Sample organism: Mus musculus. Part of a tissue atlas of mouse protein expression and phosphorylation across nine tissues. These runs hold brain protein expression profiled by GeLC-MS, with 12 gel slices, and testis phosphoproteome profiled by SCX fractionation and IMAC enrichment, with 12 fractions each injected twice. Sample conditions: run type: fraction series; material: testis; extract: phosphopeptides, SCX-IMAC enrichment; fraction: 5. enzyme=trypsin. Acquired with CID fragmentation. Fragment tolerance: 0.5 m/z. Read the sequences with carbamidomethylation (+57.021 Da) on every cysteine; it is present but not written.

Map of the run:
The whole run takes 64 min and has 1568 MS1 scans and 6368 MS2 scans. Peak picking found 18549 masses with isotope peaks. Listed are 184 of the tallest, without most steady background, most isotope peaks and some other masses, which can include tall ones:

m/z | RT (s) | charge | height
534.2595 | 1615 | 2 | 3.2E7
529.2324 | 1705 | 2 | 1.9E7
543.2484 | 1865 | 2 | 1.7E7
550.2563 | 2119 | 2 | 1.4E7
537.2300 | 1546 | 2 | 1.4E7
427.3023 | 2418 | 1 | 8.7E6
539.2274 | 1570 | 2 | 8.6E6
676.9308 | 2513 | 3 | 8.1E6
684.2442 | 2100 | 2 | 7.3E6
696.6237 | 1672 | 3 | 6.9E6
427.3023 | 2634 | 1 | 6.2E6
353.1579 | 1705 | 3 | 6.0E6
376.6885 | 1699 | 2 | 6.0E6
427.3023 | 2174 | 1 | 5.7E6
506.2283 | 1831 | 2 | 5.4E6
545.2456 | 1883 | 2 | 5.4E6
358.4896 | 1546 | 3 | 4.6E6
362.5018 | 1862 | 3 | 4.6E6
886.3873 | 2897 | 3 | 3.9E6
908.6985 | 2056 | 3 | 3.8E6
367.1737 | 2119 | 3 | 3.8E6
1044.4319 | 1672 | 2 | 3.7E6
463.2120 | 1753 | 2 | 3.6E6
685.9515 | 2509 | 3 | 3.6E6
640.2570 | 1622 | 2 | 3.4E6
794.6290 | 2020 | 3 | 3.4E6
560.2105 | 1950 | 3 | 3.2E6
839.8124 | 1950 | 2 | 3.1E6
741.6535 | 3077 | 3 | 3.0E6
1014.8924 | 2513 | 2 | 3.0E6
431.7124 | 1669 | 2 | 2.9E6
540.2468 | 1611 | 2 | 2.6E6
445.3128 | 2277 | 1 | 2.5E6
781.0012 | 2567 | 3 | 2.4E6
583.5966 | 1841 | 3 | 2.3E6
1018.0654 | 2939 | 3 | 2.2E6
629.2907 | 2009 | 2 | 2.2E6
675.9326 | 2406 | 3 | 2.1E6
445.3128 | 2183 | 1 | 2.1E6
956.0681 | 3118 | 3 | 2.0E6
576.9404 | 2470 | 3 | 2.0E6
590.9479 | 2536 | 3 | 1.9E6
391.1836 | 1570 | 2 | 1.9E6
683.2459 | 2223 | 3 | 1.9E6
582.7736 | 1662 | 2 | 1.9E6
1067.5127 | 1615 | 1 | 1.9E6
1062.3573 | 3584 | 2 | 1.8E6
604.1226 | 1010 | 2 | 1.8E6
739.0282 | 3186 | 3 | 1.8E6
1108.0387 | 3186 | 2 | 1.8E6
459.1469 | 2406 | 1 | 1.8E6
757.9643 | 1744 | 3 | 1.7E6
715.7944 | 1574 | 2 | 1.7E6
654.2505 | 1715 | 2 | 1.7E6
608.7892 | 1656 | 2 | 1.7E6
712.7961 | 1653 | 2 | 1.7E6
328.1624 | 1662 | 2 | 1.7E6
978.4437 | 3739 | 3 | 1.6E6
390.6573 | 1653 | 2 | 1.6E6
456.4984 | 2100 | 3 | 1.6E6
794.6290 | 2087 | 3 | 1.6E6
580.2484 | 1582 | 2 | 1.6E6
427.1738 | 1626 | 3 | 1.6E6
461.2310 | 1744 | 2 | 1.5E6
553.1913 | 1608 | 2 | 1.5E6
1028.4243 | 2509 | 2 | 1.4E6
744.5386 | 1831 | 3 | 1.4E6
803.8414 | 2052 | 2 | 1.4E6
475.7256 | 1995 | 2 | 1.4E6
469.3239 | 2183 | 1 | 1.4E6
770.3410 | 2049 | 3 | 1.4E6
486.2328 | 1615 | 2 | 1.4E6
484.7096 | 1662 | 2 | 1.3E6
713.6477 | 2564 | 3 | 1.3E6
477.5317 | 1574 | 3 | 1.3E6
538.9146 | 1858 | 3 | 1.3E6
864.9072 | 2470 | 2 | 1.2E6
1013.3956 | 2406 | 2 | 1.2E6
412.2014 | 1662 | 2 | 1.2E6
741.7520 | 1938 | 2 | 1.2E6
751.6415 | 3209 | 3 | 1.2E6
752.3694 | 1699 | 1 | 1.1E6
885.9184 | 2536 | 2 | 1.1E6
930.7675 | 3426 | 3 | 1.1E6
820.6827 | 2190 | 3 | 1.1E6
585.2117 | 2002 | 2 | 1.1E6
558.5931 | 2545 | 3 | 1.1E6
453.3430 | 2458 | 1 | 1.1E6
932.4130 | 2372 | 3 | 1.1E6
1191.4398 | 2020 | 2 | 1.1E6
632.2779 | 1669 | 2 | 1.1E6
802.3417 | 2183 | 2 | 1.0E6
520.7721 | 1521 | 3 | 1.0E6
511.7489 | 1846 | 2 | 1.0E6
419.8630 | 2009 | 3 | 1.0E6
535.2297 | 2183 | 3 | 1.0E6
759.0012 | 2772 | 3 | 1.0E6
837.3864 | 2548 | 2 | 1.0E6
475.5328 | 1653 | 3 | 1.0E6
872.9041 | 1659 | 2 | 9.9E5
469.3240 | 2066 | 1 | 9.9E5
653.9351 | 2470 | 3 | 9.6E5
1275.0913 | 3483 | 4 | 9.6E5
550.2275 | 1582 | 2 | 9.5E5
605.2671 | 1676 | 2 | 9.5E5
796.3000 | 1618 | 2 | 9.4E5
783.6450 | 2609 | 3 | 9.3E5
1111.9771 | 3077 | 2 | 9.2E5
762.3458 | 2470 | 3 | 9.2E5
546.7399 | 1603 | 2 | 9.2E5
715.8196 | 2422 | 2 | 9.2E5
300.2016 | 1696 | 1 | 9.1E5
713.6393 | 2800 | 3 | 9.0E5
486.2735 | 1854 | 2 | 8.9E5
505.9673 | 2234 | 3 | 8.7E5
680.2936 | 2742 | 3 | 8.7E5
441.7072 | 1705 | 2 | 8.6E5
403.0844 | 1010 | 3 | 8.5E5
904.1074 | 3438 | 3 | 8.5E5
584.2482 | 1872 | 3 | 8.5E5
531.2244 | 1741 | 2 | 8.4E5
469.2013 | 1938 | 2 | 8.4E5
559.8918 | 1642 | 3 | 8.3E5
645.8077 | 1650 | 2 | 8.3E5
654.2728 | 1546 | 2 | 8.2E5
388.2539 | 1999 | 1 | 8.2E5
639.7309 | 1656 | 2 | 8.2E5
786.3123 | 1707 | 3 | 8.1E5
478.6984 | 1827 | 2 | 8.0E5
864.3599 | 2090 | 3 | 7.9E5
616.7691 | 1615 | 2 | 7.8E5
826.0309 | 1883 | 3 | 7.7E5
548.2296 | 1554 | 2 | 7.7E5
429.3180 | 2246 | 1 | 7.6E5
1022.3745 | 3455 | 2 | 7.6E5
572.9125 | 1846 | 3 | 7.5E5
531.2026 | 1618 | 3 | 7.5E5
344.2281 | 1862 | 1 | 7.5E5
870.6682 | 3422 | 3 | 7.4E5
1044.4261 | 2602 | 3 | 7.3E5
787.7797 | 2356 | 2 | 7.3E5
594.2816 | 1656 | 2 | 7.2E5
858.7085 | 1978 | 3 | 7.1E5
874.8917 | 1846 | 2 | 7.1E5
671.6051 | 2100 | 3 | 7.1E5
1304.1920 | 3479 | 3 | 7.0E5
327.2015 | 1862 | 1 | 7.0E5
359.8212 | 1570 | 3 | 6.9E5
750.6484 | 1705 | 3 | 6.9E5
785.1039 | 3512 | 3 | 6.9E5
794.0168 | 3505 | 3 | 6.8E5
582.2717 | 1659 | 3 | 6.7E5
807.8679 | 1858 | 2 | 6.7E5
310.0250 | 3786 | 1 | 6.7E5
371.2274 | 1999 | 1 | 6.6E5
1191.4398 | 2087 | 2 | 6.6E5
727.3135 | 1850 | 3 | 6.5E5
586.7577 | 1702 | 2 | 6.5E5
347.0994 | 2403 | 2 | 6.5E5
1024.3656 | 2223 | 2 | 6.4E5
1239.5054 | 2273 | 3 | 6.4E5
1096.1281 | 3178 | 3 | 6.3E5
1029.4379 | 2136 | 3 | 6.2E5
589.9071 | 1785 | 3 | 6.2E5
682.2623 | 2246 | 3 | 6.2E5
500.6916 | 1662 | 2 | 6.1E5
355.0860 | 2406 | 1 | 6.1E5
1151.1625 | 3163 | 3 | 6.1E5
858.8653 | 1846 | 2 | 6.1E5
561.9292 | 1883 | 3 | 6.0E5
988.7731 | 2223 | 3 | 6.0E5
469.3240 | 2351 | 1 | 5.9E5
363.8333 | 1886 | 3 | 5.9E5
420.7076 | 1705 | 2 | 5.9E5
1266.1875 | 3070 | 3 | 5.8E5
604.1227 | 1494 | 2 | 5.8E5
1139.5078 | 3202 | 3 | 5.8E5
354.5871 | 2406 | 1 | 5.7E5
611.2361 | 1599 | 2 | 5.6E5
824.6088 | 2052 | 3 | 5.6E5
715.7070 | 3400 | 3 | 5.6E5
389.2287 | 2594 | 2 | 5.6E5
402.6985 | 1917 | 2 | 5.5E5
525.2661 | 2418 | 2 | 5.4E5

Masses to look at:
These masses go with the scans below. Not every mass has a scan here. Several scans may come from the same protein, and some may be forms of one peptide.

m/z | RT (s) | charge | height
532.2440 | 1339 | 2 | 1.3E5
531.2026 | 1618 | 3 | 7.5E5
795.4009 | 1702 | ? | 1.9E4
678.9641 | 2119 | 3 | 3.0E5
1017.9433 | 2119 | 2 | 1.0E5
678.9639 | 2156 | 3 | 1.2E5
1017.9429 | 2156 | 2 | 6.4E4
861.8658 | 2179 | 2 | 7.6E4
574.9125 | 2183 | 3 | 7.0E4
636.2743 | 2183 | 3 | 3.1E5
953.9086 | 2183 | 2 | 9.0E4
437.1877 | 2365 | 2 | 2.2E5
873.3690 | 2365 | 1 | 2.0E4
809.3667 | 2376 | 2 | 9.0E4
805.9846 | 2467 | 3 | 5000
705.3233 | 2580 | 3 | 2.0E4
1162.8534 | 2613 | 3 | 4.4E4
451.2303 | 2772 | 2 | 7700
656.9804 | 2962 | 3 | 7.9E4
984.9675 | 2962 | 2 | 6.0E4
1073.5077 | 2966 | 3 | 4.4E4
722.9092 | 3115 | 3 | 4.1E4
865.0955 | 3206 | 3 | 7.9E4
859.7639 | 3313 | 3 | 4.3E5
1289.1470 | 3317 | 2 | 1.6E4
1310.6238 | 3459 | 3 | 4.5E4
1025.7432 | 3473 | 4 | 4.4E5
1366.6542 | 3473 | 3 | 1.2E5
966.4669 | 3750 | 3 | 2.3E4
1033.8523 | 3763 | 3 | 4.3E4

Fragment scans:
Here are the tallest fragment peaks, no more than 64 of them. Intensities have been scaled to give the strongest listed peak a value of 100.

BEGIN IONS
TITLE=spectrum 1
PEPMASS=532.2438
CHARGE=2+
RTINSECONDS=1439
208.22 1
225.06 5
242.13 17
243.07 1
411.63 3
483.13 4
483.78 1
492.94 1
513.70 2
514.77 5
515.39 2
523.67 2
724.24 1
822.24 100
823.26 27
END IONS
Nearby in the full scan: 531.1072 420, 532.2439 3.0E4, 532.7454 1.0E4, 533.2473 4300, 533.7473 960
What it could be:
1. LQPEQGS(ph)PK: probable
Protein: Apoptotic chromatin condensation inducer in the nucleus (Acin1, Q9JIX8)
Annotation: b2-NH3 (225.06); b2 (242.13); y7 2+ (411.63); y7-H3PO4 (724.24); y7 (822.24); y7 iso1 (823.26)

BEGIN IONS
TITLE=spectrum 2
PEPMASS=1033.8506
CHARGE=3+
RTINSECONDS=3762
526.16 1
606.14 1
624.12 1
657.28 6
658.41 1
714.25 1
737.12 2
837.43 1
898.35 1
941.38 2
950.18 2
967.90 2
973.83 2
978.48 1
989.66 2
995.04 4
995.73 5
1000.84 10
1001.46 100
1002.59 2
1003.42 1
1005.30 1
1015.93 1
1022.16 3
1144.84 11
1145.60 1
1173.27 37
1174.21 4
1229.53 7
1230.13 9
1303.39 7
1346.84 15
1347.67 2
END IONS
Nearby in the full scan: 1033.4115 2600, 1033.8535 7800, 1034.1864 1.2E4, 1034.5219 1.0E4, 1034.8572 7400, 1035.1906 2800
What it could be:
1. T(ph)PESFLGPNAALVDLDSLVSRPGPTPPGSK: likely
2. TPES(ph)FLGPNAALVDLDSLVSRPGPTPPGSK: unlikely
Protein: Epsin-1 (Epn1, Q80VP1)
Annotation for the leading candidate: b6-H3PO4 (657.28); b6-H3PO4 iso1 (658.41); y28 3+ (941.38); parent-H3PO4 3+ (1001.46); y23 2+ (1144.84); y24 2+ (1173.27); y25 2+ (1230.13); y26 2+ (1303.39); y27 2+ (1346.84)

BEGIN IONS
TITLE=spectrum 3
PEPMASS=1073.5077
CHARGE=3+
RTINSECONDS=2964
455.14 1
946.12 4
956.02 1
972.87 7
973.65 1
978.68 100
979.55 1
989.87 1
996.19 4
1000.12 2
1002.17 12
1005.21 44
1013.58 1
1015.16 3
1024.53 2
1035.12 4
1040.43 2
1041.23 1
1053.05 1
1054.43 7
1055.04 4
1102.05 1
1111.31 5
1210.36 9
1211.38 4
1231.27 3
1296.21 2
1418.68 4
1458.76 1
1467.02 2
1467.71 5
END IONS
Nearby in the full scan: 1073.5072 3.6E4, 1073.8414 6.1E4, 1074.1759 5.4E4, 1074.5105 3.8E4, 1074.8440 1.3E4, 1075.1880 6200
What it could be:
1. DVAPPMEEEIVPGNDTTS(ph)PKETETTLPIK: unlikely
2. DVAPPMEEEIVPGNDTTSPKETETT(ph)LPIK: unlikely
3. DVAPPMEEEIVPGNDTTSPKETET(ph)TLPIK: unlikely
4. DVAPPMEEEIVPGNDTTSPKET(ph)ETTLPIK: unlikely
Protein: Microtubule-associated protein 4 (Map4, P27546), if the peptide is right
Annotation for the leading candidate: y26 3+ (978.68); y27 3+ (1002.17); y18 2+ (1005.21); y28 3+ (1035.12); y19 2+ (1054.43); b11 (1210.36); b11 iso1 (1211.38); y22-H2O 2+ (1231.27); y26 2+ (1467.02)

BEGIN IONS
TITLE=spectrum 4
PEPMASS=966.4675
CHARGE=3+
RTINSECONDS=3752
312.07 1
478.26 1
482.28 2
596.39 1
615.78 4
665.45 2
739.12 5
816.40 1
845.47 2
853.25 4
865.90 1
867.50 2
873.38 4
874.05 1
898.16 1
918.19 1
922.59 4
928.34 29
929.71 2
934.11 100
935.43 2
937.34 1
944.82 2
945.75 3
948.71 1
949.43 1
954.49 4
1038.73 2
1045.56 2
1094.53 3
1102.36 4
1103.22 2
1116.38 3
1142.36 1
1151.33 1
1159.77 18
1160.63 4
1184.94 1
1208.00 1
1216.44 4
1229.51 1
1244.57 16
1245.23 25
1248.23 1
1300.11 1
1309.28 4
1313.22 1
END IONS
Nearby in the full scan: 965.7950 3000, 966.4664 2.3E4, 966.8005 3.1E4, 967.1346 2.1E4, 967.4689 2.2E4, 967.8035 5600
What it could be:
1. S(ph)LEGLNQELEEVFVKEQGEEELLR: confident
Protein: Protein FAM117A (Fam117a, Q7TNF9)
Annotation: b5-H3PO4 (482.28); y10 2+ (615.78); y12 2+ (739.12); y7 (845.47); y22 3+ (873.38); parent-H3PO4 3+ (934.11); y19 2+ (1159.77); y20 2+ (1216.44); y21 2+ (1244.57); y22 2+ (1309.28)

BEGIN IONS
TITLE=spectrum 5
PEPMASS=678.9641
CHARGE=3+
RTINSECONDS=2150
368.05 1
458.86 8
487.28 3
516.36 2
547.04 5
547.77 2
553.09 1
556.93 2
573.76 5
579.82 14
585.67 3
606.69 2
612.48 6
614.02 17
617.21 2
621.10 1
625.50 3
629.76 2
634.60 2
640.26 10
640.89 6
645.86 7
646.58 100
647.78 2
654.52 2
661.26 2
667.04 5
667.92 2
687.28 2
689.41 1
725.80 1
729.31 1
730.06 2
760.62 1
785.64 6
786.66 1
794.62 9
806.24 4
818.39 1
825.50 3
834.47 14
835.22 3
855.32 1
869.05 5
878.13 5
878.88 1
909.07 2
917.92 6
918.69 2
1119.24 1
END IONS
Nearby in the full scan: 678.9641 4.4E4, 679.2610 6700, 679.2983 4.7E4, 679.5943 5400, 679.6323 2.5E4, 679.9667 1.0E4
What it could be:
1. SLS(ph)PLS(ph)GTTDTKAESPAGR: probable
Protein: Apoptotic chromatin condensation inducer in the nucleus (Acin1, Q9JIX8)
Annotation: y9 2+ (458.86); y5 (487.28); y17-H3PO4 3+ (579.82); y17 3+ (612.48); y13 2+ (645.86); parent-H3PO4 3+ (646.58); y16-H2O 2+ (825.50); y16 2+ (834.47); y17-H3PO4 2+ (869.05); y17-H2O 2+ (909.07); y17 2+ (917.92)

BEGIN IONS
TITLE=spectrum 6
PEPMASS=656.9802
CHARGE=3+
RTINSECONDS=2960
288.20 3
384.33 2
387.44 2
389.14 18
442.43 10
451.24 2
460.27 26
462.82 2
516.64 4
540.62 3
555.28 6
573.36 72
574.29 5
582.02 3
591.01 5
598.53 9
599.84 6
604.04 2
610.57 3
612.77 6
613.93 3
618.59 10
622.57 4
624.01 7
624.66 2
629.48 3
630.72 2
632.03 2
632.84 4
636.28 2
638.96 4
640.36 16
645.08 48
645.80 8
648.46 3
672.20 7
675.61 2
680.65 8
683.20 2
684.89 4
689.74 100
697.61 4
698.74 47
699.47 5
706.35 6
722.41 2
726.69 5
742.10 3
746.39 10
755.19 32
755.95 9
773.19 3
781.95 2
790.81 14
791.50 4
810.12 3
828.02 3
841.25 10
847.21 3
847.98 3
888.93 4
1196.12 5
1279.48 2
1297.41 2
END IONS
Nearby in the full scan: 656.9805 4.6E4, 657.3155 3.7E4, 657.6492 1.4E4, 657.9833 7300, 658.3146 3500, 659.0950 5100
What it could be:
1. ASVGSDSS(ph)PAEQTVLATLR: probable
Protein: Testicular spindle-associated protein SHCBP1L (Shcbp1l, Q3TTP0)
Annotation: y2 (288.20); y3 (389.14); y8-H2O 2+ or y4-H2O (442.43); y4 (460.27); y5-H2O (555.28); y5 (573.36); y5 iso1 (574.29); b12 2+ (598.53); y11 2+ (599.84); b7 (604.04); b13-H2O 2+ (640.36); y6 (672.20); y12 2+ (683.20); b14-H2O 2+ (689.74); b14 2+ (698.74); b15-H3PO4 2+ (706.35); y13 2+ (726.69); b15-H2O 2+ (746.39); b15 2+ (755.19); b16 2+ (790.81); y15 2+ (828.02); b17 2+ or b10-H3PO4 (841.25); b13 (1297.41)

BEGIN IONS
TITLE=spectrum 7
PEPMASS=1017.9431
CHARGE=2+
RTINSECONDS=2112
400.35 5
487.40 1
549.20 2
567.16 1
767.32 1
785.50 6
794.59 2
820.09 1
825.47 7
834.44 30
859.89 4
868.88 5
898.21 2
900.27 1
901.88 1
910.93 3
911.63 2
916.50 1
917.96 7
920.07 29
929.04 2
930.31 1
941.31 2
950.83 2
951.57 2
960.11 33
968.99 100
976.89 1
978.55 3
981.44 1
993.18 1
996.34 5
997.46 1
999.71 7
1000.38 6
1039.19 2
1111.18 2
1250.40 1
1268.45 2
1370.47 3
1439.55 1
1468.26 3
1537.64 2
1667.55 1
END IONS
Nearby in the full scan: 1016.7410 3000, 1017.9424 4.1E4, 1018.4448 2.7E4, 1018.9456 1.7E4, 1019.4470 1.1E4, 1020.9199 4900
What it could be:
1. SLS(ph)PLSGTTDTKAES(ph)PAGR: probable
Protein: Apoptotic chromatin condensation inducer in the nucleus (Acin1, Q9JIX8)
Annotation: y4 (400.35); y16-H2O 2+ (825.47); y16 2+ (834.44); y17-H3PO4 2+ (868.88); y9-H3PO4 (898.21); y17 2+ (917.96); b10-H3PO4 (941.31); parent-H3PO4 2+ (968.99); y9 (996.34); y9 iso1 (997.46); b10 (1039.19); b12 (1268.45); b15-H3PO4 (1537.64)

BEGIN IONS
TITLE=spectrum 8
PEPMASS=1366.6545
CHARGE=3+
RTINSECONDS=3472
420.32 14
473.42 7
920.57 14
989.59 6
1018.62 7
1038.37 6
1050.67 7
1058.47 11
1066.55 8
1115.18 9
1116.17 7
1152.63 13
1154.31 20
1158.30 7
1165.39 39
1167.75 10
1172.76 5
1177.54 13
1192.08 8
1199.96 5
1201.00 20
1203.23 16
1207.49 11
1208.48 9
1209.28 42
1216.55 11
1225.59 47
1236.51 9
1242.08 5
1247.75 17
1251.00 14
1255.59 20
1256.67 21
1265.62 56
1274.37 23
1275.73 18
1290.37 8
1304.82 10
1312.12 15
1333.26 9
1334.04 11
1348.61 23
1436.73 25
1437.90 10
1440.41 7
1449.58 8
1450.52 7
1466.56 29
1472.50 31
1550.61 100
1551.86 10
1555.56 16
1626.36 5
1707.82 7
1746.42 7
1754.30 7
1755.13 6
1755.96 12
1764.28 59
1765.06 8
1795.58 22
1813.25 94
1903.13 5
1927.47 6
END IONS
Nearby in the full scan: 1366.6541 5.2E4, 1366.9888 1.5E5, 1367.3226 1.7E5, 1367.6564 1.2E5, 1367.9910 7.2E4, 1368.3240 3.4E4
What it could be:
1. GQSTVPPCTAS(ph)PEPVKAAEQMSTLPIDAPSPLENLEQK: likely
2. GQSTVPPCT(ph)ASPEPVKAAEQMSTLPIDAPSPLENLEQK: unlikely
Protein: Microtubule-associated protein 4 (Map4, P27546)
Annotation for the leading candidate: b20 2+ (1058.47); y10 (1154.31); b22-H2O 2+ (1158.30); b12-H3PO4 (1165.39); b22 2+ (1167.75); y22 2+ (1192.08); y11-H2O (1207.49); y11-H2O iso1 (1208.48); y11 (1225.59); y23 2+ (1255.59); b24-H2O 2+ (1265.62); b24 2+ or b25-H3PO4 2+ (1274.37); y36 3+ or y24 2+ (1304.82); parent-H3PO4 3+ (1334.04); y13-NH3 or b27 2+ (1436.73); y27 2+ (1466.56); y14 (1550.61); b30-H2O 2+ (1555.56); y32-H2O 2+ (1755.96); y33 2+ (1813.25); b37-H3PO4 2+ (1927.47)

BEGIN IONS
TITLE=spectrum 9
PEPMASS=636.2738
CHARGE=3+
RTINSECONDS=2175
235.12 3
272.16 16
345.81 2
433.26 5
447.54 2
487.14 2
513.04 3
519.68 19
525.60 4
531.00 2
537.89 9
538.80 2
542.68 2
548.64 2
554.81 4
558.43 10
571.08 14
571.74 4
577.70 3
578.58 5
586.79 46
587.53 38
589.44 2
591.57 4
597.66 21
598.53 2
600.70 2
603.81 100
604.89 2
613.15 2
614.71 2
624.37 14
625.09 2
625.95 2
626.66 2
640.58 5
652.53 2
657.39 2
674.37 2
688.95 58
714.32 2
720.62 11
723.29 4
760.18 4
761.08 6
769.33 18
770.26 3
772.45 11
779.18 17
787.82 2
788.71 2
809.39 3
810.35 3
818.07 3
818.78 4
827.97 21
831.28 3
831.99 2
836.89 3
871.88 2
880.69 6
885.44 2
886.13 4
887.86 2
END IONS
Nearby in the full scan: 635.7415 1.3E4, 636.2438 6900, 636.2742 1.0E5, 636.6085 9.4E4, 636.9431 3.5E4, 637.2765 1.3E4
What it could be:
1. FSES(ph)PPSALQTSRS(ph)PR: probable
2. FSES(ph)PPSALQTS(ph)RSPR: unlikely
Protein: NKAP-like protein (Nkapl, Q5SZT7)
Annotation for the leading candidate: b2 (235.12); y2 (272.16); y14 3+ (558.43); y15 3+ (587.53); parent-H3PO4 3+ (603.81); y12 2+ (688.95); b7-H3PO4 (714.32); b14-H3PO4 2+ (769.33); y13 2+ (772.45); b15-H3PO4 2+ (818.07); y14-H2O 2+ (827.97); y14 2+ (836.89)

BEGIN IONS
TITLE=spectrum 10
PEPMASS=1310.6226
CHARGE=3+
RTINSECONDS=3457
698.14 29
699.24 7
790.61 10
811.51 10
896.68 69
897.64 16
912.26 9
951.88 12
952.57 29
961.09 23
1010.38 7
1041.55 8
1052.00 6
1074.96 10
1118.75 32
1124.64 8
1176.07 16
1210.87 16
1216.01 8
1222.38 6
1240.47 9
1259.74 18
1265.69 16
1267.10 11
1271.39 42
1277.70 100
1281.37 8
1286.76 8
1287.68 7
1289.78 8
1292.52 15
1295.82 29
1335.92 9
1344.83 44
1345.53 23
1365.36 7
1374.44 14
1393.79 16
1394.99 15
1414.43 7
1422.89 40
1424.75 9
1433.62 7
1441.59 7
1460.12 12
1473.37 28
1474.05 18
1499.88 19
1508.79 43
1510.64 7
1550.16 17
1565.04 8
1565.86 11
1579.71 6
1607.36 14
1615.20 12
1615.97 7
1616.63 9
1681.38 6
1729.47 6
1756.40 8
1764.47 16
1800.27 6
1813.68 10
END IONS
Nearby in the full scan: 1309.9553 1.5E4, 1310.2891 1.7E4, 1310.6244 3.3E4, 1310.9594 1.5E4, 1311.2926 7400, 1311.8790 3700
What it could be:
1. LQDISELLATGVGLS(ph)DSEVEPDGEHNTTELPQAVAGR at M+2: probable
2. LQDISELLATGVGLSDS(ph)EVEPDGEHNTTELPQAVAGR at M+2: unlikely
Protein: Suppressor of SWI4 1 homolog (Ppan, Q91YU8)
Annotation for the leading candidate: y15 2+ (790.61); y8 (811.51); y17 2+ or y25 3+ (896.68); y18 2+ (961.09); y19 2+ (1010.38); y10 (1041.55); y20 2+ (1074.96); y21 2+ (1118.75); y22 2+ (1176.07); y23-H3PO4 2+ (1210.87); y23 2+ (1259.74); y24-H3PO4 2+ (1267.10); parent-H3PO4 3+ (1277.70); y25-H3PO4 2+ (1295.82); y25 2+ or b26-H3PO4 2+ (1344.83); y13 or b26 2+ (1393.79); y27 2+ (1422.89); y28 2+ (1473.37); y29-H2O 2+ (1499.88); y29 2+ (1508.79); b29-H3PO4 2+ (1510.64); b29-H2O 2+ (1550.16); y30 2+ (1565.04); y15 (1579.71); b31-H3PO4 2+ (1615.20); b35-H3PO4 2+ (1800.27); b34 2+ (1813.68)

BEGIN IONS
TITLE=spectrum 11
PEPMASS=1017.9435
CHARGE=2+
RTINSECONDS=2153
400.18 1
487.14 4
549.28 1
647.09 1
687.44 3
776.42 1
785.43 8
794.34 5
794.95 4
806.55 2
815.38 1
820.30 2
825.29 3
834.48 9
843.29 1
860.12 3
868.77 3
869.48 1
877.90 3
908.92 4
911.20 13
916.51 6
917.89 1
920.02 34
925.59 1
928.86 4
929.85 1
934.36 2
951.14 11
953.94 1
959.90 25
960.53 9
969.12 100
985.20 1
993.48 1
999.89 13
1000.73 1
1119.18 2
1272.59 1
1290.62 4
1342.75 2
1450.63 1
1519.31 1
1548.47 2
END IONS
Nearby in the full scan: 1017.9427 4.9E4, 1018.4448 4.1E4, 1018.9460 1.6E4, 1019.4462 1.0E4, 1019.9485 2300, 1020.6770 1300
What it could be:
1. SLS(ph)PLS(ph)GTTDTKAESPAGR: likely
2. S(ph)LS(ph)PLSGTTDTKAESPAGR: unlikely
3. S(ph)LSPLS(ph)GTTDTKAESPAGR: unlikely
4. SLS(ph)PLSGT(ph)TDTKAESPAGR: unlikely
Protein: Apoptotic chromatin condensation inducer in the nucleus (Acin1, Q9JIX8)
Annotation for the leading candidate: y4 (400.18); y5 (487.14); b6-H3PO4 (647.09); y7 (687.44); y16-H3PO4 2+ (785.43); y8 (815.38); y16-H2O 2+ (825.29); y16 2+ (834.48); y17-H3PO4 2+ (868.77); y17-H2O 2+ (908.92); y9 (916.51); parent-H3PO4 2+ (969.12); b10 (1119.18); y13 (1290.62); b14-H3PO4 (1450.63); b14 (1548.47)

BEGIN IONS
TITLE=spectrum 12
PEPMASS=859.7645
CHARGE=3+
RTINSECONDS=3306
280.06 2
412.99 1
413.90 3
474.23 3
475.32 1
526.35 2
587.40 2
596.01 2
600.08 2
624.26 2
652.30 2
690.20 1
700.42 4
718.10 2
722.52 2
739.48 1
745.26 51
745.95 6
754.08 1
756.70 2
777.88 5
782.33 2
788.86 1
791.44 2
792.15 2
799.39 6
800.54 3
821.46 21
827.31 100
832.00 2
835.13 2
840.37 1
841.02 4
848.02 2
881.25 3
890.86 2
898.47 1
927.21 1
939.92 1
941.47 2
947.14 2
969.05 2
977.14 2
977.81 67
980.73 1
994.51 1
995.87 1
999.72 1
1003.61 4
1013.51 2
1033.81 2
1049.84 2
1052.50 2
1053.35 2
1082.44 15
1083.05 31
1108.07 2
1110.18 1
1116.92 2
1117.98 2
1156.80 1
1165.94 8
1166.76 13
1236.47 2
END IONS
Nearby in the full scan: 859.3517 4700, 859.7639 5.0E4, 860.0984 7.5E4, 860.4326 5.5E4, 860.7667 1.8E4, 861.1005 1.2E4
What it could be:
1. DMS(ph)PLPESEVTLGKDVVILPETK: confident
Protein: Microtubule-associated protein 4 (Map4, P27546)
Annotation: b3 (413.90); y4 (474.23); y4 iso1 (475.32); b5-H3PO4 (526.35); y5 (587.40); y11 2+ (600.08); b5 (624.26); y6 (700.42); y21-H3PO4 3+ (745.26); y14 2+ (756.70); y21 3+ (777.88); y7 (799.39); y7 iso1 (800.54); y15 2+ or y22 3+ (821.46); parent-H3PO4 3+ (827.31); b16-H3PO4 2+ (841.02); b17-H3PO4 2+ (890.86); b18-H3PO4 2+ (947.14); y18 2+ (977.81); b19-H3PO4 2+ (1003.61); y9 (1013.51); y20 2+ (1083.05); b21 2+ or y21 2+ (1165.94)

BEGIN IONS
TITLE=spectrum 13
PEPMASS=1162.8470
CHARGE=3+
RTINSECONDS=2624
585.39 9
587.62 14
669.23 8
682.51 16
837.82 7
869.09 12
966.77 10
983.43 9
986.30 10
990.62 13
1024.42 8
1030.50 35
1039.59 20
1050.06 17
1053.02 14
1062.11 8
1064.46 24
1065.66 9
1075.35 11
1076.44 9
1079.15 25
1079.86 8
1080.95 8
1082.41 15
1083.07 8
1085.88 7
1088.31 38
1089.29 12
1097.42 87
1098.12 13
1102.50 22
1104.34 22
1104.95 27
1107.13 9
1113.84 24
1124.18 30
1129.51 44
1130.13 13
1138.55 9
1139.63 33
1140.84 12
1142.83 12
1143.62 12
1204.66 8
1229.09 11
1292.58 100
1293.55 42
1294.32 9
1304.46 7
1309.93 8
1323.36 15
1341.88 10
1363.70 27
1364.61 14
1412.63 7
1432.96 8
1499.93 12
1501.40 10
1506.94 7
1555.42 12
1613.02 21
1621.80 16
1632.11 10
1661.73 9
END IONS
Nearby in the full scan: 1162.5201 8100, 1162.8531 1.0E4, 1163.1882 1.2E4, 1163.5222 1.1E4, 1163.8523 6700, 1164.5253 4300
What it could be:
1. DSNT(ph)SYTETKDPSCGQEAAAPSGPQLQ(deam)VLEPK: unlikely
2. DSNT(ph)SYTETKDPSCGQEAAAPSGPQ(deam)LQVLEPK: unlikely
3. DSNTS(ph)YTETKDPSCGQEAAAPSGPQLQVLEPK at M+1: unlikely
4. DSN(deam)T(ph)SYTETKDPSCGQEAAAPSGPQLQVLEPK: unlikely
Protein: Apoptotic chromatin condensation inducer in the nucleus (Acin1, Q9JIX8), if the peptide is right
Annotation for the leading candidate: y5 (585.39); b17 2+ or y19 2+ (990.62); b19-H2O 2+ (1053.02); b9 (1079.15); y21 2+ (1083.07); b20-H2O 2+ (1088.31); b20 2+ (1097.42); parent-H3PO4 3+ (1130.13); y23 2+ (1204.66); b11-H2O (1304.46); b28 2+ (1501.40); y15 (1506.94); b30-H2O 2+ (1613.02); b31-H3PO4 2+ (1621.80); b31-H2O 2+ (1661.73)

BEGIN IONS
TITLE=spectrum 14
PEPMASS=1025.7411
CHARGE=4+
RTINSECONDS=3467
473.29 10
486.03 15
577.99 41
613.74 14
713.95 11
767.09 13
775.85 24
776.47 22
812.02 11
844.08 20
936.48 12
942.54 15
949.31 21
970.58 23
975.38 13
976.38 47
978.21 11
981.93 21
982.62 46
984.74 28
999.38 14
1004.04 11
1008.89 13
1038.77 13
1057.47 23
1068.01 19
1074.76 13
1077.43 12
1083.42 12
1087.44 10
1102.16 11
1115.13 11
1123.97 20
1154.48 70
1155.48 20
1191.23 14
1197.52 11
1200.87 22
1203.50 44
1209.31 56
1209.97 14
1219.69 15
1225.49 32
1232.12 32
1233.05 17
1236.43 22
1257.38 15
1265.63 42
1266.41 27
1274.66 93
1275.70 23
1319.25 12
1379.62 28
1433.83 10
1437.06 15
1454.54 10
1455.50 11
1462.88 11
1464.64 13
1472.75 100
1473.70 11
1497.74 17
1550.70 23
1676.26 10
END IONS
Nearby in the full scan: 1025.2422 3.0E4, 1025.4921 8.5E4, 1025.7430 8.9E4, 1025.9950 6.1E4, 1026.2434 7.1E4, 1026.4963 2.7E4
What it could be:
1. GQSTVPPCTAS(ph)PEPVKAAEQMSTLPIDAPSPLENLEQK at M+2: likely
Protein: Microtubule-associated protein 4 (Map4, P27546), if the peptide is right
Annotation: b5 (473.29); y10 2+ (577.99); y14 2+ (775.85); y27 3+ (978.21); b10 (999.38); y9 (1057.47); b21-H2O 2+ (1115.13); b21 2+ (1123.97); y10 (1154.48); y10 iso1 (1155.48); y33 3+ (1209.31); y11 (1225.49); b24-H2O 2+ (1265.63); b24 2+ (1274.66); b26 2+ (1379.62); b27 2+ (1437.06); b28 2+ (1472.75); y14 (1550.70)

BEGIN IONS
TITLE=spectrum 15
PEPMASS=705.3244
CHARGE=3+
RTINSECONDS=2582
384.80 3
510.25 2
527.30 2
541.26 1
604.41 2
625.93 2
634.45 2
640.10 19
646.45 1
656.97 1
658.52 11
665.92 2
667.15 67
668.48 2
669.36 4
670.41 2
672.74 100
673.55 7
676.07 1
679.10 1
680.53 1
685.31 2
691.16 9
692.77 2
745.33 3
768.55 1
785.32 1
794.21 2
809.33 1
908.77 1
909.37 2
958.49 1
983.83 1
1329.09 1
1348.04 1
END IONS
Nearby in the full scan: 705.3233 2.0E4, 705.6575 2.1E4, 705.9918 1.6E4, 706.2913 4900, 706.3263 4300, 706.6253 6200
What it could be:
1. AES(ph)PAGRVSDES(ph)VLPLAQK: possible
2. AES(ph)PAGRVS(ph)DESVLPLAQK: unlikely
Protein: Apoptotic chromatin condensation inducer in the nucleus (Acin1, Q9JIX8)
Annotation for the leading candidate: y7 2+ (384.80); y6 (669.36); y6 iso1 (670.41); parent-H3PO4 3+ (672.74)

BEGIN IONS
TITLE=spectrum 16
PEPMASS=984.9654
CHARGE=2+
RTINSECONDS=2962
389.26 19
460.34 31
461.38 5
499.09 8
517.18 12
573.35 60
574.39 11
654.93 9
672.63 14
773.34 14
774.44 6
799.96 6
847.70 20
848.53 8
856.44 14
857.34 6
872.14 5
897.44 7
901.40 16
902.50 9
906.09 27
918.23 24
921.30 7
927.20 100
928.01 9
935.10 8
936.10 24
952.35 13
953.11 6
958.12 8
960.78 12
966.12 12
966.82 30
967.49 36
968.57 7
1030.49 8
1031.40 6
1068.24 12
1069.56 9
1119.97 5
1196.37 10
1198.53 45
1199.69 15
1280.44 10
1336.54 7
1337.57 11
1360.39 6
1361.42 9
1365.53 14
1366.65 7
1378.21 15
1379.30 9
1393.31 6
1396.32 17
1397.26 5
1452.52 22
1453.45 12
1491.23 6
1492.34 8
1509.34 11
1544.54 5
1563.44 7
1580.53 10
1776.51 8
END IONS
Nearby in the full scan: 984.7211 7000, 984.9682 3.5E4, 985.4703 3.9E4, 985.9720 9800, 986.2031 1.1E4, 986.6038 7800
Same neutral mass as scan 6, at another charge and at about the same time. The peaks in common include that scan's y3, y4 and y5.
What it could be:
1. ASVGSDSS(ph)PAEQTVLATLR: probable
2. ASVGSDS(ph)SPAEQTVLATLR: unlikely
Protein: Testicular spindle-associated protein SHCBP1L (Shcbp1l, Q3TTP0)
Annotation for the leading candidate: y3 (389.26); y4 (460.34); y4 iso1 (461.38); b6-H2O (499.09); b6 (517.18); y5 (573.35); y5 iso1 (574.39); y7 (773.34); y7 iso1 (774.44); y16 2+ (856.44); y8 (901.40); y8 iso1 (902.50); y17 2+ (906.09); b10-H2O (921.30); parent-H3PO4 2+ (936.10); y9 (1030.49); y9 iso1 (1031.40); b11 (1068.24); b12 (1196.37); y11 (1198.53); y11 iso1 (1199.69); b13-NH3 (1280.44); y12 (1365.53); y12 iso1 (1366.65); b14 (1396.32); b14 iso1 (1397.26); y13 (1452.52); y13 iso1 (1453.45); b15-NH3 (1492.34); b15 (1509.34); b16-NH3 (1563.44); b16 (1580.53); b18-H2O (1776.51)

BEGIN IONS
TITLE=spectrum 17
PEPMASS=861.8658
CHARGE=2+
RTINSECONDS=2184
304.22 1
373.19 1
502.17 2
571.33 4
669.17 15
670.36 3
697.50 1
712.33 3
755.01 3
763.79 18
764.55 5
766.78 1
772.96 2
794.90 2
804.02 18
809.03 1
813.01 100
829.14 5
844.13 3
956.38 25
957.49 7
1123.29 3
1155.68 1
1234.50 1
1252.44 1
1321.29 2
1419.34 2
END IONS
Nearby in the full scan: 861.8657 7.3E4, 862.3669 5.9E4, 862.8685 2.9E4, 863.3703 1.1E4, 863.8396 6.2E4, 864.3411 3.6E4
What it could be:
1. RFS(ph)ES(ph)PPSALQTSR: probable
Protein: NKAP-like protein (Nkapl, Q5SZT7)
Annotation: b3-H3PO4 (373.19); b4-H3PO4 (502.17); b5-H3PO4 (669.17); b5-H3PO4 iso1 (670.36); parent-H3PO4 2+ (813.01); y9 (956.38); y9 iso1 (957.49); y10 (1123.29); y12-H3PO4 (1321.29)

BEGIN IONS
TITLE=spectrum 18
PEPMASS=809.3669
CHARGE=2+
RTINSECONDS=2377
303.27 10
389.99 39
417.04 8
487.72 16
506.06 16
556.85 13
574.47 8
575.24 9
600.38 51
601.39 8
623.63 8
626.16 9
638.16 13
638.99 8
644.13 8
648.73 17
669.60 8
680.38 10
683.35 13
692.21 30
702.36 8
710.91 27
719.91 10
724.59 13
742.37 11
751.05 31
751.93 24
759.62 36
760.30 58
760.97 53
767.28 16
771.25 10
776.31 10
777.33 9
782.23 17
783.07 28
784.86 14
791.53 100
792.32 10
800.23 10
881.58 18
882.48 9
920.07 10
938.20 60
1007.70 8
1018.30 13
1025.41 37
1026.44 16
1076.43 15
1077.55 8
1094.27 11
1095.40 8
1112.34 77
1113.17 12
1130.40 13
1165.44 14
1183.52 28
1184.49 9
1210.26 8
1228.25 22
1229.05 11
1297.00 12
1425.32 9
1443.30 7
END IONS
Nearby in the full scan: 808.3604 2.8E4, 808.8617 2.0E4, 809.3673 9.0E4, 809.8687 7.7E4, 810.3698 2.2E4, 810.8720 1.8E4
What it could be:
1. SFSLASSGNS(ph)PISQR: confident
Protein: Oxysterol-binding protein-related protein 11 (Osbpl11, Q8CI95)
Annotation: y2 (303.27); y3 (389.99); b4-H2O (417.04); b5 (506.06); y10 2+ (556.85); b6-H2O (575.24); y5 (600.38); y5 iso1 (601.39); y12 2+ (648.73); b7 (680.38); y13 2+ (692.21); parent-H3PO4 2+ (760.30); y6 (767.28); parent-H2O 2+ (800.23); y8 (938.20); b10 (1018.30); y9 (1025.41); y9 iso1 (1026.44); y10 (1112.34); y10 iso1 (1113.17); b12-H3PO4 (1130.40); y11-H2O (1165.44); y11 (1183.52); y11 iso1 (1184.49); b12 (1228.25); b14 (1443.30)

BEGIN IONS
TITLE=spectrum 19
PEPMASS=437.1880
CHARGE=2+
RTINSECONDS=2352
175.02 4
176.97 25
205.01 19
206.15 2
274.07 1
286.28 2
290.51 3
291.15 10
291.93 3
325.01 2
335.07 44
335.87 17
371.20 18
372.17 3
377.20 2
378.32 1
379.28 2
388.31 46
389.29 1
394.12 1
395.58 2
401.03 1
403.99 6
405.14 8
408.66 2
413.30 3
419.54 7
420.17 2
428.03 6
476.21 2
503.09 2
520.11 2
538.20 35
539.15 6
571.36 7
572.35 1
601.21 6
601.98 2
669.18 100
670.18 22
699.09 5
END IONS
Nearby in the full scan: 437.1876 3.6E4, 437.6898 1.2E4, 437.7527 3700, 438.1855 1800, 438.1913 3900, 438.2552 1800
What it could be:
1. GFMS(ph)PVR: confident
Protein: Testicular spindle-associated protein SHCBP1L (Shcbp1l, Q3TTP0)
Annotation: y1 (175.02); a2 (176.97); b2 (205.01); y2 (274.07); y5 2+ (335.07); y3 (371.20); y3 iso1 (372.17); parent-H3PO4 2+ (388.31); b4-H3PO4 (405.14); y6 2+ (408.66); b4 (503.09); y4-H2O (520.11); y4 (538.20); y4 iso1 (539.15); y5-H3PO4 (571.36); y5-H3PO4 iso1 (572.35); b6-H3PO4 (601.21); y5 (669.18); y5 iso1 (670.18); b6 (699.09)

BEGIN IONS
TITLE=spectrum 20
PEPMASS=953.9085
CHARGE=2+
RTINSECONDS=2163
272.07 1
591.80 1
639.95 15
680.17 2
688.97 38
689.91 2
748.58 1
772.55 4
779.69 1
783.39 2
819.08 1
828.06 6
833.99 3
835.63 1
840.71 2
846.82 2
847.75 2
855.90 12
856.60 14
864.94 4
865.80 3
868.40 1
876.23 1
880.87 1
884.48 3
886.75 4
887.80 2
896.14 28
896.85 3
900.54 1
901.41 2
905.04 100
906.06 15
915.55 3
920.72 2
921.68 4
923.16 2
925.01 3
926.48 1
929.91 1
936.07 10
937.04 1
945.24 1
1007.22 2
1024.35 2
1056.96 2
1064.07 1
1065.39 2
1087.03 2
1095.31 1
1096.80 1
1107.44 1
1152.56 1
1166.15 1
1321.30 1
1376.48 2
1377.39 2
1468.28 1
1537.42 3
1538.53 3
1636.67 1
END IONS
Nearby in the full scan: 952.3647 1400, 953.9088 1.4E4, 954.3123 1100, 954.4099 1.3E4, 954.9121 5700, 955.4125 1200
What it could be:
1. FSES(ph)PPSALQTSRS(ph)PR: likely
2. FSES(ph)PPSALQTS(ph)RSPR: unlikely
3. FSES(ph)PPSALQT(ph)SRSPR: unlikely
Protein: NKAP-like protein (Nkapl, Q5SZT7)
Annotation for the leading candidate: y12-H3PO4 2+ (639.95); y12 2+ (688.97); y13 2+ (772.55); y14-H2O 2+ (828.06); parent-H3PO4 2+ (905.04); y8-H3PO4 (926.48); b14-H3PO4 (1537.42); b14-H3PO4 iso1 (1538.53)

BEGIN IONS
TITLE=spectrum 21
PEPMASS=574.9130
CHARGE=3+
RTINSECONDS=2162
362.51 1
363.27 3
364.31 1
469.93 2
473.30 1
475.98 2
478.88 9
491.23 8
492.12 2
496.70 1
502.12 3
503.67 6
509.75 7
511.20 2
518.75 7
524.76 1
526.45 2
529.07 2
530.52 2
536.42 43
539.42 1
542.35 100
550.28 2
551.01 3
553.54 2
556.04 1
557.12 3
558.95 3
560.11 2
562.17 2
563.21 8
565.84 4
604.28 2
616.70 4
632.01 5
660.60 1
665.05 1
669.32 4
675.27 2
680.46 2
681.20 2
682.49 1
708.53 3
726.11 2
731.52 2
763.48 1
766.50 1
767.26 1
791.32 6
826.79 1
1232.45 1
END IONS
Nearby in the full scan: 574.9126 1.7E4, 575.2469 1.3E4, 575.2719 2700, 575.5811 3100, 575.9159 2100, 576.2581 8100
What it could be:
1. RFS(ph)ES(ph)PPSALQTSR: probable
2. RFS(ph)ESPPS(ph)ALQTSR: unlikely
3. RFSES(ph)PPS(ph)ALQTSR: unlikely
Protein: NKAP-like protein (Nkapl, Q5SZT7)
Annotation for the leading candidate: y3 (363.27); y9-H2O 2+ (469.93); b8-H3PO4 2+ (475.98); y9 2+ (478.88); y4 (491.23); y4 iso1 (492.12); b4-H3PO4 (502.12); b9-H3PO4 2+ (511.20); parent-H3PO4 3+ (542.35); y10 2+ (562.17); y5 (604.28); b10 2+ (616.70); b11-H3PO4 2+ (632.01); b5-H3PO4 (669.32)

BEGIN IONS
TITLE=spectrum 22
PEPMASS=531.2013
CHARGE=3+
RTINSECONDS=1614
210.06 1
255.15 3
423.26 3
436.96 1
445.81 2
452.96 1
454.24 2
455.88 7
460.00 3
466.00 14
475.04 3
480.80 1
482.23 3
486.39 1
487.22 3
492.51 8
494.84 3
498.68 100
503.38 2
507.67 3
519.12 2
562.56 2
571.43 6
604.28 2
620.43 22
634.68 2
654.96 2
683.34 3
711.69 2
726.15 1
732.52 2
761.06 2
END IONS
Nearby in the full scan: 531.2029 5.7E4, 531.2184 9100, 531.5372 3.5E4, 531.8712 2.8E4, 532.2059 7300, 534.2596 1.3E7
What it could be:
1. AGGS(ph)PAS(ph)YHGSTSPR: likely
2. AGGS(ph)PASYHGSTS(ph)PR: unlikely
3. AGGS(ph)PASY(ph)HGSTSPR: unlikely
4. AGGS(ph)PASYHGS(ph)TSPR: unlikely
Protein: Epsin-2 (Epn2, Q8CHU3)
Annotation for the leading candidate: b6-H3PO4 (423.26); b9-H3PO4 2+ (445.81); y14-H3PO4 3+ (475.04); y9-H3PO4 2+ (487.22); b9 2+ (494.84); parent-H3PO4 3+ (498.68); y14 3+ (507.67); y11-H3PO4 2+ (571.43); y11 2+ (620.43); y13-H3PO4 2+ (683.34)

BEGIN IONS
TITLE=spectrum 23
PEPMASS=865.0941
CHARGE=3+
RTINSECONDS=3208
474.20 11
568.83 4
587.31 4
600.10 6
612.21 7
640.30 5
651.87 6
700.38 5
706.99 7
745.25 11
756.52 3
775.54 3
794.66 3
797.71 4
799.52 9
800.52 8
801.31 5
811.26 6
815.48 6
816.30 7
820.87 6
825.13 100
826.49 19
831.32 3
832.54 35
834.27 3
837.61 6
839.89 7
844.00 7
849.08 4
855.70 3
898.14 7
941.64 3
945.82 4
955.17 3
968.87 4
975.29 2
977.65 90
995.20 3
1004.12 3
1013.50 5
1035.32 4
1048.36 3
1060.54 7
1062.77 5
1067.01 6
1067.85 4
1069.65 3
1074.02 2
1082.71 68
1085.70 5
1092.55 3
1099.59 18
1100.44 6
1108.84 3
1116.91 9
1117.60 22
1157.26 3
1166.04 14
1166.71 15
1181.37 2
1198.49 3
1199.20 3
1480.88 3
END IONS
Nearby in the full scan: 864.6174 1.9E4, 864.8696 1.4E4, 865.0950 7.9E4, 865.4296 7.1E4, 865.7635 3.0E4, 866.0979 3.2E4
Compared with scan 12, the neutral mass is about 15.99 Da heavier. The peaks in common include that scan's y4, y5, y6, y7, y9, y14 2+, y18 2+ and y20 2+. Shifted by that mass: scan 12's b5 to 640.30.
What it could be:
1. DM(ox)S(ph)PLPESEVTLGKDVVILPETK: confident
Protein: Microtubule-associated protein 4 (Map4, P27546)
Annotation: y4 (474.20); y5 (587.31); b5 (640.30); y6 (700.38); y13 2+ (706.99); y21-H3PO4 3+ (745.25); y14 2+ (756.52); y7 (799.52); parent-H3PO4 3+ (832.54); b16-H3PO4 2+ (849.08); b18-H3PO4 2+ (955.17); y18 2+ (977.65); b18 2+ (1004.12); y9 (1013.50); y20 2+ (1082.71); y21-H3PO4 2+ (1117.60); y21 2+ (1166.04); b10 (1181.37)

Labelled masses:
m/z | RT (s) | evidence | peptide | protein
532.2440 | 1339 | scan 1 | LQPEQGS(ph)PK | Acin1
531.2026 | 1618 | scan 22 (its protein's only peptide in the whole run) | AGGS(ph)PAS(ph)YHGSTSPR (site uncertain) | Epn2 (rests on one peptide)
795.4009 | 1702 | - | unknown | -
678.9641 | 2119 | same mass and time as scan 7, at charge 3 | SLS(ph)PLSGTTDTKAES(ph)PAGR | Acin1
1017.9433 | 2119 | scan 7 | SLS(ph)PLSGTTDTKAES(ph)PAGR | Acin1
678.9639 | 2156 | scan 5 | SLS(ph)PLS(ph)GTTDTKAESPAGR | Acin1
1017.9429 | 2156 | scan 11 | SLS(ph)PLS(ph)GTTDTKAESPAGR (site uncertain) | Acin1
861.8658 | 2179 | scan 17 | RFS(ph)ES(ph)PPSALQTSR | Nkapl
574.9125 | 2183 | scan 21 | RFS(ph)ES(ph)PPSALQTSR (site uncertain) | Nkapl
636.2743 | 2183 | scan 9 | FSES(ph)PPSALQTSRS(ph)PR (site uncertain) | Nkapl
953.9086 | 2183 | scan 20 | FSES(ph)PPSALQTSRS(ph)PR (site uncertain) | Nkapl
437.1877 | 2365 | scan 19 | GFMS(ph)PVR | Shcbp1l
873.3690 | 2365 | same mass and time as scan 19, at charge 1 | GFMS(ph)PVR | Shcbp1l
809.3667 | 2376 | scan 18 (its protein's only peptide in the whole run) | SFSLASSGNS(ph)PISQR | Osbpl11 (rests on one peptide)
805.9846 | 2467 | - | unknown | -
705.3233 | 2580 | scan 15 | AES(ph)PAGRVSDES(ph)VLPLAQK (site uncertain) | Acin1
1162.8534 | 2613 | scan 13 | DSNT(ph)SYTETKDPSCGQEAAAPSGPQLQ(deam)VLEPK (only a guess) | Acin1, if the peptide is right
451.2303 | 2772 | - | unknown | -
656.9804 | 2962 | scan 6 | ASVGSDSS(ph)PAEQTVLATLR | Shcbp1l
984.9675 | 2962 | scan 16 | ASVGSDSS(ph)PAEQTVLATLR (site uncertain) | Shcbp1l
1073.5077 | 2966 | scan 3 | DVAPPMEEEIVPGNDTTS(ph)PKETETTLPIK (only a guess) | Map4, if the peptide is right
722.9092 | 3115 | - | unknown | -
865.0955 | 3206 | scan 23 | DM(ox)S(ph)PLPESEVTLGKDVVILPETK | Map4
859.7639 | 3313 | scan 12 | DMS(ph)PLPESEVTLGKDVVILPETK | Map4
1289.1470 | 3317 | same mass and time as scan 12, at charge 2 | DMS(ph)PLPESEVTLGKDVVILPETK | Map4
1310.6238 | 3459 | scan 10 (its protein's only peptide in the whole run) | LQDISELLATGVGLS(ph)DSEVEPDGEHNTTELPQAVAGR at M+2 (site uncertain) | Ppan (rests on one peptide)
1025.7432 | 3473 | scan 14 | GQSTVPPCTAS(ph)PEPVKAAEQMSTLPIDAPSPLENLEQK at M+2 (uncertain) | Map4, if the peptide is right
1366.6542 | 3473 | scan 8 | GQSTVPPCTAS(ph)PEPVKAAEQMSTLPIDAPSPLENLEQK (site uncertain) | Map4
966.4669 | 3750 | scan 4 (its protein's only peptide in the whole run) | S(ph)LEGLNQELEEVFVKEQGEEELLR | Fam117a (rests on one peptide)
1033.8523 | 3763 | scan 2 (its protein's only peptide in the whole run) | T(ph)PESFLGPNAALVDLDSLVSRPGPTPPGSK (site uncertain) | Epn1 (rests on one peptide)

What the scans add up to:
- Scans 1, 5, 7, 11 and 15: 3 peptides of Apoptotic chromatin condensation inducer in the nucleus (Acin1, Q9JIX8). These scans cover residues 477-507 and 723-731 of its 1338 residues. Scan 13 may belong here too.
- Scans 6, 16 and 19: 2 peptides of Testicular spindle-associated protein SHCBP1L (Shcbp1l, Q3TTP0). These scans cover residues 12-30 and 39-45 of its 639 residues.
- Scans 8, 12 and 23: 2 peptides of Microtubule-associated protein 4 (Map4, P27546). These scans cover residues 473-495 and 588-625 of its 1125 residues. Scans 3 and 14 may belong here too.
- Scans 9, 17, 20 and 21: 2 peptides of NKAP-like protein (Nkapl, Q5SZT7). These scans cover residues 21-37 of its 395 residues.